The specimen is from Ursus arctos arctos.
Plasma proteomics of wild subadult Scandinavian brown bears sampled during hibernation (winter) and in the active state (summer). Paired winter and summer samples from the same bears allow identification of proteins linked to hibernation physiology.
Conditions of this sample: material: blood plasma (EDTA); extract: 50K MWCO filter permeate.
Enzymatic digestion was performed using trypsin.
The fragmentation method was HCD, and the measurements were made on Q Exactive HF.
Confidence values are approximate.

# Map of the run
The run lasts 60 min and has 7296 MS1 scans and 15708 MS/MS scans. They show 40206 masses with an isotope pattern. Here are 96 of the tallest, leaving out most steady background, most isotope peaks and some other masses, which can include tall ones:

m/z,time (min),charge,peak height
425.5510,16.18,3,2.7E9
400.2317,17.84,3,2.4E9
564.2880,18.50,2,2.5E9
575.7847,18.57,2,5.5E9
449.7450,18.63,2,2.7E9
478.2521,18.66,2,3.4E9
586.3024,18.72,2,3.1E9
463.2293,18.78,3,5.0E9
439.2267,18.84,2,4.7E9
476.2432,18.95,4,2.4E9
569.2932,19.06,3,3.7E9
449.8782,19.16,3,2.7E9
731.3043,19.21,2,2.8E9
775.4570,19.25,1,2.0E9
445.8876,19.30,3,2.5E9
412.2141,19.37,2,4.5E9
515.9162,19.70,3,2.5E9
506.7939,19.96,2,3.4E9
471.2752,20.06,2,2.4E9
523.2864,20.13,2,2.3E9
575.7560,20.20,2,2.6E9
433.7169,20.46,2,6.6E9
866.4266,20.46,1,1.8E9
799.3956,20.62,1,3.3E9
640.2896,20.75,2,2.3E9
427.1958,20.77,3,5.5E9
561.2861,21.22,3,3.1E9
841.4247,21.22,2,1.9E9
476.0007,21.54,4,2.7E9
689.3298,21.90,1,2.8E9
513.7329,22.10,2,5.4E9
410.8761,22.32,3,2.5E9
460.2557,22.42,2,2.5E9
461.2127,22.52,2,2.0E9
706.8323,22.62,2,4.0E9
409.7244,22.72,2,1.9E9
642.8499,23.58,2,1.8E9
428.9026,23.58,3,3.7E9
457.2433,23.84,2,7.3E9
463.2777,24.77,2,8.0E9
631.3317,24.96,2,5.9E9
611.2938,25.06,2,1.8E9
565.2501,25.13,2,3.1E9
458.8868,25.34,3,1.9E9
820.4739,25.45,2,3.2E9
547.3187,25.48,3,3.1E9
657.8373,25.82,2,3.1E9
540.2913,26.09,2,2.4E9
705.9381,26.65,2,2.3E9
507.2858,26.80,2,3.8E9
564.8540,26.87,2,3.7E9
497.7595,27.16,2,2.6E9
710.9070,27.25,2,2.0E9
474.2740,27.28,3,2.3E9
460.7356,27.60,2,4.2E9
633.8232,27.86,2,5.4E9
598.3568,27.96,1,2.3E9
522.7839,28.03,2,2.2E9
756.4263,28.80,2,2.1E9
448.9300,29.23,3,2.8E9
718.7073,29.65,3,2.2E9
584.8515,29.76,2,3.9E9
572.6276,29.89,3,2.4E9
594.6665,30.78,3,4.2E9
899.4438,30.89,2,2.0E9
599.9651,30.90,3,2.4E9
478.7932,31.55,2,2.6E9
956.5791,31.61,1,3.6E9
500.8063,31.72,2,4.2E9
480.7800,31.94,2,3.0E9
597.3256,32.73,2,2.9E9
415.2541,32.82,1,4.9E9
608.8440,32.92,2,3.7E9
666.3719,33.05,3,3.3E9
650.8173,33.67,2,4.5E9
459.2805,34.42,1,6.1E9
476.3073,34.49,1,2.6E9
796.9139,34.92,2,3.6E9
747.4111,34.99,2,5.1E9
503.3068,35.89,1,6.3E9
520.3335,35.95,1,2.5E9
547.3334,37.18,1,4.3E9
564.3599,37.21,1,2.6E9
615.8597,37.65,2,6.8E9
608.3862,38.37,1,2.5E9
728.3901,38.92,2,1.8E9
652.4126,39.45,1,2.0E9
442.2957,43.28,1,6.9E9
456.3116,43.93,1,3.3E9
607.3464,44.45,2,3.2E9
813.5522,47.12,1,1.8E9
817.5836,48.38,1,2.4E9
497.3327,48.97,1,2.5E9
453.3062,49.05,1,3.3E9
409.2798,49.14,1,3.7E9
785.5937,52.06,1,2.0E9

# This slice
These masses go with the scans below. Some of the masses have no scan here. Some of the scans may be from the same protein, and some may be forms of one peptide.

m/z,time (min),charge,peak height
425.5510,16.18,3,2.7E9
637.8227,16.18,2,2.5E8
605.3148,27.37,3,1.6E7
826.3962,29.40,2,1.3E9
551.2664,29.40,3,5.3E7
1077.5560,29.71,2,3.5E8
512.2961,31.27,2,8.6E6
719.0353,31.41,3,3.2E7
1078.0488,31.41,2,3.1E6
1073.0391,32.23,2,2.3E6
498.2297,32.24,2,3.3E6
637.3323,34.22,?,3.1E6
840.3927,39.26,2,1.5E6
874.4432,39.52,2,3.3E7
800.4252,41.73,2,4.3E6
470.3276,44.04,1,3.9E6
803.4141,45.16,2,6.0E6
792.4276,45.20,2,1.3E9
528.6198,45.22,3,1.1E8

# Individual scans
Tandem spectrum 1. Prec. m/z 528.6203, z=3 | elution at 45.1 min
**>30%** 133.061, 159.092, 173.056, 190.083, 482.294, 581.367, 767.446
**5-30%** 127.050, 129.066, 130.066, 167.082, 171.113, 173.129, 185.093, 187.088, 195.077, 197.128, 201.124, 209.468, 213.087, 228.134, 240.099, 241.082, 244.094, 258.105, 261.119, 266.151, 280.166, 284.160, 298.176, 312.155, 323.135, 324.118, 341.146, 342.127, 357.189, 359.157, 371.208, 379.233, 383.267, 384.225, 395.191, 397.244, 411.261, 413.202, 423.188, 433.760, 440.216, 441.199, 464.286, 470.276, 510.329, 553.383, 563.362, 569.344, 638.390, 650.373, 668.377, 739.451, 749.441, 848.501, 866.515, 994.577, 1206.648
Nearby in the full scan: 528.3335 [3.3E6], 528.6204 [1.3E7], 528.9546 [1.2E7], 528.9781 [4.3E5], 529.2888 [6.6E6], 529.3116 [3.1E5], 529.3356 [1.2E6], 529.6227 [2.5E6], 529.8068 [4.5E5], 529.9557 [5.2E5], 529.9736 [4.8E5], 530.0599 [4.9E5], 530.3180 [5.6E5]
What it could be:
- VPSILAWVQETVAGN (99%)
Source protein: Haptoglobin (A0A452S2W8, Ursus americanus)
Ion assignments: 129.066 AG internal, 133.061 y_1, 159.092 imm W, 167.082 PS-H2O internal, 171.113 VA internal, 173.056 y_2-NH3, 173.129 SI-CO internal, 185.093 PS internal, 190.083 y_2, 197.128 b_2, 201.124 SI internal, 228.134 VQ internal, 244.094 y_3-NH3, 261.119 y_3, 266.151 b_3-H2O, 280.166 PSI-H2O internal, 284.160 b_3, 298.176 PSI internal, 341.146 QET-H2O internal, 359.157 QET internal, 371.208 LAW internal, 379.233 b_4-H2O, 397.244 b_4, 411.261 PSIL internal, 470.276 LAWV internal, 510.329 b_5, 563.362 b_6-H2O, 581.367 b_6, 668.377 PSILAW internal, 739.451 a_7, 749.441 b_7-H2O, 767.446 b_7, 848.501 b_8-H2O, 866.515 b_8, 994.577 b_9, 1206.648 b_11-H2O

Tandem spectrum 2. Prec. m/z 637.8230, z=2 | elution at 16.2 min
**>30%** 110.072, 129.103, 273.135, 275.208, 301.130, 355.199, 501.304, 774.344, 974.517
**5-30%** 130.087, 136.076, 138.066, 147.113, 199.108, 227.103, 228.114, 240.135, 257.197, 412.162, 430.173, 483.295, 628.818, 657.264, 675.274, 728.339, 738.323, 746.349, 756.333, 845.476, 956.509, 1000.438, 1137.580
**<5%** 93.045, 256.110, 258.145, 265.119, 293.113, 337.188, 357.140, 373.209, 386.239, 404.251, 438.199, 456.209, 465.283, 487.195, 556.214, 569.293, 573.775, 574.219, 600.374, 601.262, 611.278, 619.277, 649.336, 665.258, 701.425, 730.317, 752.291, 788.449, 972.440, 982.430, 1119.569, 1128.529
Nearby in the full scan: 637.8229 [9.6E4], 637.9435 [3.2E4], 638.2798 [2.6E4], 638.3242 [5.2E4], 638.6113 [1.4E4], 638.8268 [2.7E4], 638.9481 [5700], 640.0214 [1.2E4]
What it could be:
- HYEGSTVPEKK (99%)
Source protein: Haptoglobin (A0A452S2W8, Ursus americanus)
Ion assignments: 110.072 imm H, 129.103 y_1-H2O, 130.087 y_1-NH3, 136.076 imm Y, 147.113 y_1, 199.108 PE-CO internal, 227.103 PE internal, 240.135 EK-H2O internal, 257.197 y_2-H2O, 258.145 EK internal, 265.119 YE-CO internal, 273.135 a_2, 275.208 y_2, 293.113 YE internal, 301.130 b_2, 337.188 PEK-H2O internal, 355.199 PEK internal, 386.239 y_3-H2O, 404.251 y_3, 412.162 b_3-H2O, 430.173 b_3, 483.295 y_4-H2O, 487.195 b_4, 501.304 y_4, 556.214 b_5-H2O, 569.293 y_10++, 600.374 y_5, 628.818 prec-H2O++, 657.264 b_6-H2O, 675.274 b_6, 701.425 y_6, 746.349 a_7, 756.333 b_7-H2O, 774.344 b_7, 788.449 y_7, 845.476 y_8, 956.509 y_9-H2O, 972.440 a_9, 974.517 y_9, 982.430 b_9-H2O, 1000.438 b_9, 1119.569 y_10-H2O, 1128.529 b_10, 1137.580 y_10

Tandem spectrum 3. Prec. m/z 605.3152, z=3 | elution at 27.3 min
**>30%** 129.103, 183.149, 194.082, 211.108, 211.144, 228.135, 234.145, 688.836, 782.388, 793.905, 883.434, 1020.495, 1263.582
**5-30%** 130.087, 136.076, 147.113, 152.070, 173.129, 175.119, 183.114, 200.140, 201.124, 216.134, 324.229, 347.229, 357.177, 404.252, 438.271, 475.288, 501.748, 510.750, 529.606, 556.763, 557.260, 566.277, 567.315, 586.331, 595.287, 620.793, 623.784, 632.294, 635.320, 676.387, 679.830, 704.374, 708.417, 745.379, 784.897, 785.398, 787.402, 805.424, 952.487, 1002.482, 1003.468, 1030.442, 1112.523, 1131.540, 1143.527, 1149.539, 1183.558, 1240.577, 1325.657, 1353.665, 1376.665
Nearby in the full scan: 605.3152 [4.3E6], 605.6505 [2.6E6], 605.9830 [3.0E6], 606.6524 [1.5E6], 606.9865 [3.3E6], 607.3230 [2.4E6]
What it could be:
- VQPILNEHTFC[Carbamidomethyl]AGLSK (99%)
Source protein: Haptoglobin (A0A452S2W8, Ursus americanus)
Ion assignments: 129.103 y_1-H2O, 130.087 y_1-NH3, 147.113 y_1, 173.129 LS-CO internal, 183.114 LS-H2O internal, 183.149 PI-CO internal, 200.140 a_2, 201.124 LS internal, 211.108 b_2-NH3, 211.144 PI internal, 216.134 y_2-H2O, 228.135 b_2, 234.145 y_2, 324.229 PIL internal, 347.229 y_3, 357.177 LNE internal, 404.252 y_4, 438.271 b_4, 475.288 y_5, 501.748 y_9-H2O++, 510.750 y_9++, 529.606 y_14+++, 567.315 PILNE internal, 623.784 y_11-NH3++, 632.294 y_11++, 635.320 y_6, 679.830 y_12-H2O++, 688.836 y_12++, 704.374 PILNEH internal, 745.379 y_13++, 782.388 y_7, 784.897 y_14-H2O++, 785.398 y_14-NH3++, 793.905 y_14++, 883.434 y_8, 1002.482 y_9-H2O, 1003.468 y_9-NH3, 1020.495 y_9, 1149.539 y_10, 1263.582 y_11, 1376.665 y_12

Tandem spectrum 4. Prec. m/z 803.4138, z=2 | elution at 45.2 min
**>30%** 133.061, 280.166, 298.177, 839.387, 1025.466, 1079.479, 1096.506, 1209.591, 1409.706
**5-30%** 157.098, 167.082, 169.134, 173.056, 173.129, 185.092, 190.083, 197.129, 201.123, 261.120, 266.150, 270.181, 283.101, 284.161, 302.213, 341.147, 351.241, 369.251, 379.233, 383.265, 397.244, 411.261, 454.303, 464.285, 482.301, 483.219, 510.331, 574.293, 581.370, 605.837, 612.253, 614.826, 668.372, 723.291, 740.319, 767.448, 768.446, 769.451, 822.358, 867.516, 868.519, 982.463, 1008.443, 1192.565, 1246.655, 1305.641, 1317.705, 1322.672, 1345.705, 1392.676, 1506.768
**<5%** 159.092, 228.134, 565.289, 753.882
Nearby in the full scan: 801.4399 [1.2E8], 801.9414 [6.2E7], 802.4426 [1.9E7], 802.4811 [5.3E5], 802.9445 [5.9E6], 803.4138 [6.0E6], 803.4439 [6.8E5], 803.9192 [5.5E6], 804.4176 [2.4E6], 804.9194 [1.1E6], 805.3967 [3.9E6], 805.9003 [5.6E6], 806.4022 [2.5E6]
Compared with scan 1, the neutral mass is about 21.97 Da heavier. Shared peaks include scan 1's b_3, b_4, b_5, b_6, b_7, y_1, y_2 and y_3.
What it could be:
- VPSILAWVQETVAGN plus a sodium ion in place of a proton (+21.982 Da), site not determined (90%)
Source protein: Haptoglobin (A0A452S2W8, Ursus americanus)
Ion assignments: 133.061 y_1, 157.098 PS-CO internal, 159.092 imm W, 167.082 PS-H2O internal, 169.134 a_2, 173.056 y_2-NH3, 173.129 SI-CO internal, 185.092 PS internal, 190.083 y_2, 197.129 b_2, 201.123 SI internal, 228.134 VQ internal, 261.120 y_3, 266.150 b_3-H2O, 280.166 PSI-H2O internal, 284.161 b_3, 298.177 PSI internal, 369.251 a_4, 379.233 b_4-H2O, 397.244 b_4, 411.261 PSIL internal, 482.301 PSILA internal, 510.331 b_5, 581.370 b_6, 723.291 y_7-NH3, 740.319 y_7, 767.448 b_7, 822.358 y_8-NH3, 839.387 y_8, 1008.443 y_9-NH3, 1025.466 y_9, 1079.479 y_10-NH3, 1096.506 y_10, 1192.565 y_11-NH3, 1209.591 y_11, 1246.655 b_11, 1305.641 y_12-NH3, 1322.672 y_12, 1345.705 b_12, 1392.676 y_13-NH3, 1409.706 y_13, 1506.768 y_14

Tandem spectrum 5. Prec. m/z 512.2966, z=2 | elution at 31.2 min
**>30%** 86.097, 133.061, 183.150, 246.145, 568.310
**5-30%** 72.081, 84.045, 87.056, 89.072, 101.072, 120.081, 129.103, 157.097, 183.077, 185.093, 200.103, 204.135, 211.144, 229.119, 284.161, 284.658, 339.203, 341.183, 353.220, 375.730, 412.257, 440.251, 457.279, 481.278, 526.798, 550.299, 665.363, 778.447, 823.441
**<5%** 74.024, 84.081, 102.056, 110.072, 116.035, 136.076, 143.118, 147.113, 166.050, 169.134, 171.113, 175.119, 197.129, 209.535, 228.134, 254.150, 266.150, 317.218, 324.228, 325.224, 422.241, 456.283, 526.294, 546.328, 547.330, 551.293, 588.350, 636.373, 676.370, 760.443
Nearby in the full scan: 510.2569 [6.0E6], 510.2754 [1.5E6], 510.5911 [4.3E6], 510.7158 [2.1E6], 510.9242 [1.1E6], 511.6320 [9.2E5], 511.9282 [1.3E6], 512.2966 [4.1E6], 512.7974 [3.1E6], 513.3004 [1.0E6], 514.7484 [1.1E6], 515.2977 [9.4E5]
What it could be:
- SPVGVQPILN (99%)
Source protein: Haptoglobin (A0A452S2W8, Ursus americanus)
Ion assignments: 72.081 imm V, 84.045 imm Q-NH3, 86.097 imm L/I, 87.056 imm N, 101.072 imm Q, 116.035 y_1-NH3, 133.061 y_1, 157.097 a_2, 169.134 PV-CO internal, 183.150 PI-CO internal, 185.093 b_2, 197.129 PV internal, 211.144 PI internal, 228.134 y_2-H2O, 229.119 y_2-NH3, 246.145 y_2, 254.150 PVG internal, 266.150 b_3-H2O, 284.161 b_3, 324.228 PIL internal, 339.203 QPI internal, 341.183 b_4, 353.220 PVGV internal, 412.257 a_5, 422.241 b_5-H2O, 440.251 b_5, 456.283 y_4, 481.278 PVGVQ internal, 550.299 b_6-H2O, 568.310 b_6, 665.363 b_7, 760.443 b_8-H2O, 778.447 b_8

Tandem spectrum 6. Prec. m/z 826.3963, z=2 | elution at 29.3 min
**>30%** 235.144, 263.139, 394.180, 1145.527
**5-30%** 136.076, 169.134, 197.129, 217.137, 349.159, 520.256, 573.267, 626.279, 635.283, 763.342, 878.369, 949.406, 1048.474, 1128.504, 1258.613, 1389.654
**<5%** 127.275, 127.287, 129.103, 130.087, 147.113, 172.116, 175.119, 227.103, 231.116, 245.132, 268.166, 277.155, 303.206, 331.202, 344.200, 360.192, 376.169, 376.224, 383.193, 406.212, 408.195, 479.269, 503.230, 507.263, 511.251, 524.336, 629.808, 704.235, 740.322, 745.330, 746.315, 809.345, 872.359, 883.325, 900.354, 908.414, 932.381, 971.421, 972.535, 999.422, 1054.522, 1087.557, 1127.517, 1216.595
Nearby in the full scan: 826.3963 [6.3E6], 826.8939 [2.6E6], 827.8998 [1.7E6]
What it could be:
- YVMLPVADQDNC[Carbamidomethyl]VK (99%)
Source protein: Haptoglobin (A0A452S2W8, Ursus americanus)
Ion assignments: 129.103 y_1-H2O, 130.087 y_1-NH3, 136.076 imm Y, 147.113 y_1, 169.134 PV-CO internal, 197.129 PV internal, 231.116 VM internal, 235.144 a_2, 245.132 b_2-H2O, 263.139 b_2, 268.166 PVA internal, 344.200 VML internal, 376.169 b_3-H2O, 383.193 PVAD internal, 394.180 b_3, 406.212 y_3, 479.269 a_4, 503.230 y_4-NH3, 507.263 b_4, 511.251 PVADQ internal, 520.256 y_4, 573.267 y_10++, 626.279 PVADQD internal, 629.808 y_11++, 635.283 y_5, 745.330 y_6-H2O, 746.315 y_6-NH3, 763.342 y_6, 878.369 y_7, 932.381 y_8-NH3, 949.406 y_8, 1048.474 y_9, 1127.517 y_10-H2O, 1128.504 y_10-NH3, 1145.527 y_10, 1258.613 y_11, 1389.654 y_12

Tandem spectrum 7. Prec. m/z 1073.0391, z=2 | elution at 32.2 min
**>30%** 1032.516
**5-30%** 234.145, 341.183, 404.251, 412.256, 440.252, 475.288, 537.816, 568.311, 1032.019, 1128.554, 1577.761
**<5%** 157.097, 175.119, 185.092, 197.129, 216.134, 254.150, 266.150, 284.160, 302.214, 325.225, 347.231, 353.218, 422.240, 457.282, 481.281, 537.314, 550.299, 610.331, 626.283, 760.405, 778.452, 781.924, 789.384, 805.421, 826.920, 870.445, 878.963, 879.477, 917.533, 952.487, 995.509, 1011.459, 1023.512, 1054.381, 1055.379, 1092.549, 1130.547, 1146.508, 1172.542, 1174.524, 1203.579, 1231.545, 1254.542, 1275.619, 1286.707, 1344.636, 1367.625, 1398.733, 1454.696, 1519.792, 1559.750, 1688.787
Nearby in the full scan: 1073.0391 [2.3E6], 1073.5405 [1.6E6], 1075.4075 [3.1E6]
Compared with scan 3, this peptide measures about 331.14 Da heavier. Shared peaks include that scan's y_2, y_3, y_4 and y_5.
What it could be:
- SPVGVQPILNEHTFC[Trioxidation]AGLSK (90%)
Source protein: Haptoglobin (A0A452S2W8, Ursus americanus)
Ion assignments: 157.097 a_2, 185.092 b_2, 216.134 y_2-H2O, 234.145 y_2, 254.150 PVG internal, 266.150 b_3-H2O, 284.160 b_3, 341.183 b_4, 347.231 y_3, 353.218 PVGV internal, 404.251 y_4, 412.256 a_5, 422.240 b_5-H2O, 440.252 b_5, 457.282 y_5-H2O, 475.288 y_5, 481.281 PVGVQ internal, 550.299 b_6-H2O, 568.311 b_6, 626.283 y_6, 760.405 b_14++, 778.452 b_8, 789.384 y_14++, 1011.459 y_9, 1254.542 y_11, 1367.625 y_12, 1519.792 b_14, 1559.750 y_14-H2O, 1577.761 y_14, 1688.787 y_15-NH3

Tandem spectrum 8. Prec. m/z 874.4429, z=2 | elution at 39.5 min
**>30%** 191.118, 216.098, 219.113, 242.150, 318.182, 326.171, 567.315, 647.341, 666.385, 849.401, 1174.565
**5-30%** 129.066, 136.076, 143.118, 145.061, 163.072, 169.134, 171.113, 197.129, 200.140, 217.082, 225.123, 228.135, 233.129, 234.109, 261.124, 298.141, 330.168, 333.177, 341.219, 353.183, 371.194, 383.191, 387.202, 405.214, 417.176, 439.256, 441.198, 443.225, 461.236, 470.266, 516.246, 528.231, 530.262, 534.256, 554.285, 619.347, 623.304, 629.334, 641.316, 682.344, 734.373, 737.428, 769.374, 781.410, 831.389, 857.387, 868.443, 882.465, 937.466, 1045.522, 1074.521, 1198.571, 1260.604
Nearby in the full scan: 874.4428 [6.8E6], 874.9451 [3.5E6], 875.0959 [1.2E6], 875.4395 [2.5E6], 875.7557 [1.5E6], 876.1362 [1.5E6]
What it could be:
- AFVSELSDPVELQVAGS (99%)
Source protein: Alpha-1-B glycoprotein (A1BG, A0A452RZP9, Ursus americanus)
Ion assignments: 129.066 AG internal, 143.118 VA-CO internal, 145.061 y_2-H2O, 163.072 y_2, 169.134 PV-CO internal, 171.113 VA internal, 191.118 a_2, 197.129 PV internal, 200.140 QV-CO internal, 216.098 y_3-H2O, 217.082 SE internal, 219.113 b_2, 228.135 QV internal, 234.109 y_3, 242.150 LQ internal, 318.182 b_3, 326.171 PVE internal, 330.168 SEL internal, 333.177 y_4, 341.219 LQV internal, 353.183 ELQ-H2O internal, 371.194 ELQ internal, 387.202 b_4-H2O, 405.214 b_4, 439.256 PVEL internal, 441.198 DPVE internal, 443.225 y_5-H2O, 461.236 y_5, 516.246 b_5-H2O, 534.256 b_5, 567.315 PVELQ internal, 619.347 a_6, 629.334 b_6-H2O, 647.341 b_6, 666.385 PVELQV internal, 734.373 b_7, 831.389 b_8-H2O, 849.401 b_8, 882.465 y_9-NH3, 1045.522 b_10, 1174.565 b_11

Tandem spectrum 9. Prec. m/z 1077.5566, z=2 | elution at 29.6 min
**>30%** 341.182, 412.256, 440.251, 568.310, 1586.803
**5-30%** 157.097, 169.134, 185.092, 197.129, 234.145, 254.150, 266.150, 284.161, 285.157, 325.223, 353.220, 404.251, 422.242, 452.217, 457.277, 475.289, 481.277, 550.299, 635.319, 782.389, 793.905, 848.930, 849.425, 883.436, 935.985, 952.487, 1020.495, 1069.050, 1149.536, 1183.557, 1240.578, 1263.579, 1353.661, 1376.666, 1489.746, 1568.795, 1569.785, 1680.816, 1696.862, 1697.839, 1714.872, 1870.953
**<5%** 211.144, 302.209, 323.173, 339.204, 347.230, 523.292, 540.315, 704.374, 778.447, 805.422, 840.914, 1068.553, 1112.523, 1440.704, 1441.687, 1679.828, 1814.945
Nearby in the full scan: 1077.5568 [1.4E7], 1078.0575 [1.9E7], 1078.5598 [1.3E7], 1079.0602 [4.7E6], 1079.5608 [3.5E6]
Relative to scan 7, the neutral mass is about 9.03 Da heavier. The peaks in common include scan 7's b_4, b_5, b_6, b_8, y_2, y_3, y_4 and y_5. Shifted by that mass: scan 7's y_6 to 635.319, y_9 to 1020.495, y_11 to 1263.579, y_12 to 1376.666, y_14 to 1586.803.
What it could be:
- SPVGVQPILNEHTFC[Carbamidomethyl]AGLSK (99%)
Source protein: Haptoglobin (A0A452S2W8, Ursus americanus)
Ion assignments: 157.097 a_2, 169.134 PV-CO internal, 185.092 b_2, 197.129 PV internal, 211.144 PI internal, 234.145 y_2, 254.150 PVG internal, 266.150 b_3-H2O, 284.161 b_3, 285.157 GVQ internal, 323.173 b_4-H2O, 339.204 QPI internal, 341.182 b_4, 347.230 y_3, 353.220 PVGV internal, 404.251 y_4, 412.256 a_5, 422.242 b_5-H2O, 440.251 b_5, 457.277 y_5-H2O, 475.289 y_5, 481.277 PVGVQ internal, 540.315 a_6, 550.299 b_6-H2O, 568.310 b_6, 635.319 y_6, 704.374 PILNEH internal, 778.447 b_8, 782.389 y_7, 793.905 y_14++, 848.930 y_15-H2O++, 849.425 y_15-NH3++, 883.436 y_8, 935.985 y_17++, 1020.495 y_9, 1068.553 prec-H2O++, 1069.050 prec-NH3++, 1149.536 y_10, 1263.579 y_11, 1376.666 y_12, 1489.746 y_13, 1568.795 y_14-H2O, 1569.785 y_14-NH3, 1586.803 y_14, 1679.828 b_15, 1696.862 y_15-H2O, 1697.839 y_15-NH3, 1714.872 y_15, 1870.953 y_17

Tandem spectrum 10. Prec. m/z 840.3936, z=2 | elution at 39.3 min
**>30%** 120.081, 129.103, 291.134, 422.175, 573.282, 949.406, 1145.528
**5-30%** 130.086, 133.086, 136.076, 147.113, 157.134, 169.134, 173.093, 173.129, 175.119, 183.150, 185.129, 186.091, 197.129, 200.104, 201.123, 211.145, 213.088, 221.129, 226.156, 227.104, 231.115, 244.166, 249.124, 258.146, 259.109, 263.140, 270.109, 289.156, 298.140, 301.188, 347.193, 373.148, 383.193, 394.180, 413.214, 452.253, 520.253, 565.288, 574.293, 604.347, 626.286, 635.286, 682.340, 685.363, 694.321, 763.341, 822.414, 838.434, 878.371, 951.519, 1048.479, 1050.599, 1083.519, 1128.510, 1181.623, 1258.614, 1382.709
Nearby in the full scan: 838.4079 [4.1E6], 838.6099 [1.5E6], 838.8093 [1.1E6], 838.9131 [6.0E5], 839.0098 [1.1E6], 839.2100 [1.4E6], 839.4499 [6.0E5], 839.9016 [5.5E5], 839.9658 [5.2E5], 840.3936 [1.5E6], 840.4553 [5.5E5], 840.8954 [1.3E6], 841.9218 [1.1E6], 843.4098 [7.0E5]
Against scan 6, this peptide measures about 27.99 Da heavier. Shared peaks include scan 6's y_4, y_5, y_6, y_7, y_8, y_9, y_10 and y_11. Shifted by that mass: that scan's b_2 to 291.134, b_3 to 422.175.
What it could be:
- [Formyl]-YVMLPVADQDNC[Carbamidomethyl]VK (85%)
- something unlisted (15%)
Source protein: Haptoglobin (A0A452S2W8, Ursus americanus)
Ion assignments: 129.103 y_1-H2O, 130.086 y_1-NH3, 136.076 imm Y, 147.113 y_1, 169.134 PV-CO internal, 183.150 LP-CO internal, 197.129 PV internal, 211.145 LP internal, 231.115 VM internal, 263.140 a_2, 291.134 b_2, 383.193 PVAD internal, 394.180 a_3, 422.175 b_3, 520.253 y_4, 635.286 y_5, 763.341 y_6, 878.371 y_7, 949.406 y_8, 1048.479 y_9, 1128.510 y_10-NH3, 1145.528 y_10, 1258.614 y_11

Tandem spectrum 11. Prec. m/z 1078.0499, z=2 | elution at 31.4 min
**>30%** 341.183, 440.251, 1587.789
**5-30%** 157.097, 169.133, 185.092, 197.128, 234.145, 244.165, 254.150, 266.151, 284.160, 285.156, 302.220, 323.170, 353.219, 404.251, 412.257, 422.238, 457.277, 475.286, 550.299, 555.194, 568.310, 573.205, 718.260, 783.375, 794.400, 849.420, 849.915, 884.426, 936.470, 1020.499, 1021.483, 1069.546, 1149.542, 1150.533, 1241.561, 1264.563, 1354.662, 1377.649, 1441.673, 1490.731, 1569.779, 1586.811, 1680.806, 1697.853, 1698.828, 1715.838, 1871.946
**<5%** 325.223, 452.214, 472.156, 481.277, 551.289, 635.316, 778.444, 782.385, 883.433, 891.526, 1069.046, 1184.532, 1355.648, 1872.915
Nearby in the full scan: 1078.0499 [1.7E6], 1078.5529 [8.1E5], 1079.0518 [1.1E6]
Relative to scan 9, this peptide measures about 0.99 Da heavier. The peaks in common include that scan's y_2, y_4, y_5, y_6, y_7, y_8, y_9 and y_10. Shifted by that mass: that scan's b_15 to 1680.806, y_11 to 1264.563, y_12 to 1377.649, y_13 to 1490.731, y_14 to 1587.789.
What it could be:
- SPVGVQPILN[Deamidated]EHTFC[Carbamidomethyl]AGLSK (95%)
Source protein: Haptoglobin (A0A452S2W8, Ursus americanus)
Ion assignments: 157.097 a_2, 169.133 PV-CO internal, 185.092 b_2, 197.128 PV internal, 234.145 y_2, 254.150 PVG internal, 266.151 b_3-H2O, 284.160 b_3, 285.156 GVQ internal, 323.170 b_4-H2O, 341.183 b_4, 353.219 PVGV internal, 404.251 y_4, 412.257 a_5, 422.238 b_5-H2O, 440.251 b_5, 457.277 y_5-H2O, 475.286 y_5, 481.277 PVGVQ internal, 550.299 b_6-H2O, 551.289 b_6-NH3, 568.310 b_6, 635.316 y_6, 778.444 b_8, 782.385 y_7, 794.400 y_14++, 849.420 y_15-H2O++, 849.915 y_15-NH3++, 883.433 y_8, 891.526 b_9, 936.470 y_17++, 1020.499 y_9, 1069.046 prec-H2O++, 1069.546 prec-NH3++, 1149.542 y_10, 1264.563 y_11, 1377.649 y_12, 1490.731 y_13, 1569.779 y_14-H2O, 1587.789 y_14, 1680.806 b_15, 1698.828 y_15-NH3, 1715.838 y_15, 1871.946 y_17

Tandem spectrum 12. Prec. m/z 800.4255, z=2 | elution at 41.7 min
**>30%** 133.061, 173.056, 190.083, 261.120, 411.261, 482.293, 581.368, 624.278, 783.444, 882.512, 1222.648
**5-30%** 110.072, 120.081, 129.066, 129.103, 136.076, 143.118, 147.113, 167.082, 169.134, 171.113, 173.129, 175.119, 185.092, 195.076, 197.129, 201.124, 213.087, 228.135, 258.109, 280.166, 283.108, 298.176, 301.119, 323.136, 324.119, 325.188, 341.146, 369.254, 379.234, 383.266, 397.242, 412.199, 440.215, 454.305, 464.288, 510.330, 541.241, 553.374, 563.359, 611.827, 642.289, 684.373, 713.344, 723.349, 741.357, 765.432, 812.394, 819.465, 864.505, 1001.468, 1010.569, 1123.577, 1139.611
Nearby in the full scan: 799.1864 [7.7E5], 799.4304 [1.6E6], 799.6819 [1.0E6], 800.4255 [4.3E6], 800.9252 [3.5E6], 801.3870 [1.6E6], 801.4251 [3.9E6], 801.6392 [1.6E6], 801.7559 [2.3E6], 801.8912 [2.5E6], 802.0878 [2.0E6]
Against scan 1, the neutral mass is about 16.00 Da heavier. Recurring here: that scan's b_2, b_4, b_5, b_6, y_1, y_2 and y_3. Moved by the same mass: scan 1's b_7 to 783.444, b_8 to 882.512, b_9 to 1010.569.
What it could be:
- VPSILAW[Oxidation]VQETVAGN (90%)
Source protein: Haptoglobin (A0A452S2W8, Ursus americanus)
Ion assignments: 129.066 AG internal, 133.061 y_1, 143.118 VA-CO internal, 167.082 PS-H2O internal, 169.134 a_2, 171.113 VA internal, 173.056 y_2-NH3, 173.129 SI-CO internal, 185.092 PS internal, 190.083 y_2, 197.129 b_2, 201.124 SI internal, 228.135 VQ internal, 258.109 QE internal, 261.120 y_3, 280.166 PSI-H2O internal, 298.176 PSI internal, 379.234 b_4-H2O, 397.242 b_4, 411.261 PSIL internal, 510.330 b_5, 553.374 a_6, 563.359 b_6-H2O, 581.368 b_6, 684.373 PSILAW[Oxidation] internal, 765.432 b_7-H2O, 783.444 b_7, 864.505 b_8-H2O, 882.512 b_8, 1001.468 y_9-H2O, 1010.569 b_9, 1139.611 b_10, 1222.648 b_11-H2O

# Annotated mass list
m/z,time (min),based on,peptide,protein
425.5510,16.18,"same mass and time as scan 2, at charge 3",HYEGSTVPEKK,Haptoglobin (A0A452S2W8)
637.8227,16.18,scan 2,HYEGSTVPEKK,Haptoglobin (A0A452S2W8)
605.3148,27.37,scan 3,VQPILNEHTFC[Carbamidomethyl]AGLSK,Haptoglobin (A0A452S2W8)
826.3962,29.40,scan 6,YVMLPVADQDNC[Carbamidomethyl]VK,Haptoglobin (A0A452S2W8)
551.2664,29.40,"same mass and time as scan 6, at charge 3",YVMLPVADQDNC[Carbamidomethyl]VK,Haptoglobin (A0A452S2W8)
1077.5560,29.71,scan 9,SPVGVQPILNEHTFC[Carbamidomethyl]AGLSK,Haptoglobin (A0A452S2W8)
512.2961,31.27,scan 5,SPVGVQPILN,Haptoglobin (A0A452S2W8)
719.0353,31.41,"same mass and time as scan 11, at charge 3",SPVGVQPILN[Deamidated]EHTFC[Carbamidomethyl]AGLSK,Haptoglobin (A0A452S2W8)
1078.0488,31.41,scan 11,SPVGVQPILN[Deamidated]EHTFC[Carbamidomethyl]AGLSK,Haptoglobin (A0A452S2W8)
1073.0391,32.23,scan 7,SPVGVQPILNEHTFC[Trioxidation]AGLSK,Haptoglobin (A0A452S2W8)
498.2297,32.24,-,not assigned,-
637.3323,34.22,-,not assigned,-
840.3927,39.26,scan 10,[Formyl]-YVMLPVADQDNC[Carbamidomethyl]VK,Haptoglobin (A0A452S2W8)
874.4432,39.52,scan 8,AFVSELSDPVELQVAGS,A1BG
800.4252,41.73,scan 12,VPSILAW[Oxidation]VQETVAGN,Haptoglobin (A0A452S2W8)
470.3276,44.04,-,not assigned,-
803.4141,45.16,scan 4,VPSILAWVQETVAGN with a sodium ion in place of a proton (+21.982 Da); the site is not settled,Haptoglobin (A0A452S2W8)
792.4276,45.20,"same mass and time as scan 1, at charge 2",VPSILAWVQETVAGN,Haptoglobin (A0A452S2W8)
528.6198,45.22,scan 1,VPSILAWVQETVAGN,Haptoglobin (A0A452S2W8)

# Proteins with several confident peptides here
- Scans 1, 2, 3, 4, 5, 6, 7, 9, 10, 11 and 12: 6 peptides of Haptoglobin (A0A452S2W8, Ursus americanus). These scans cover residues 238-262, 266-285 and 332-346 of its 346 residues.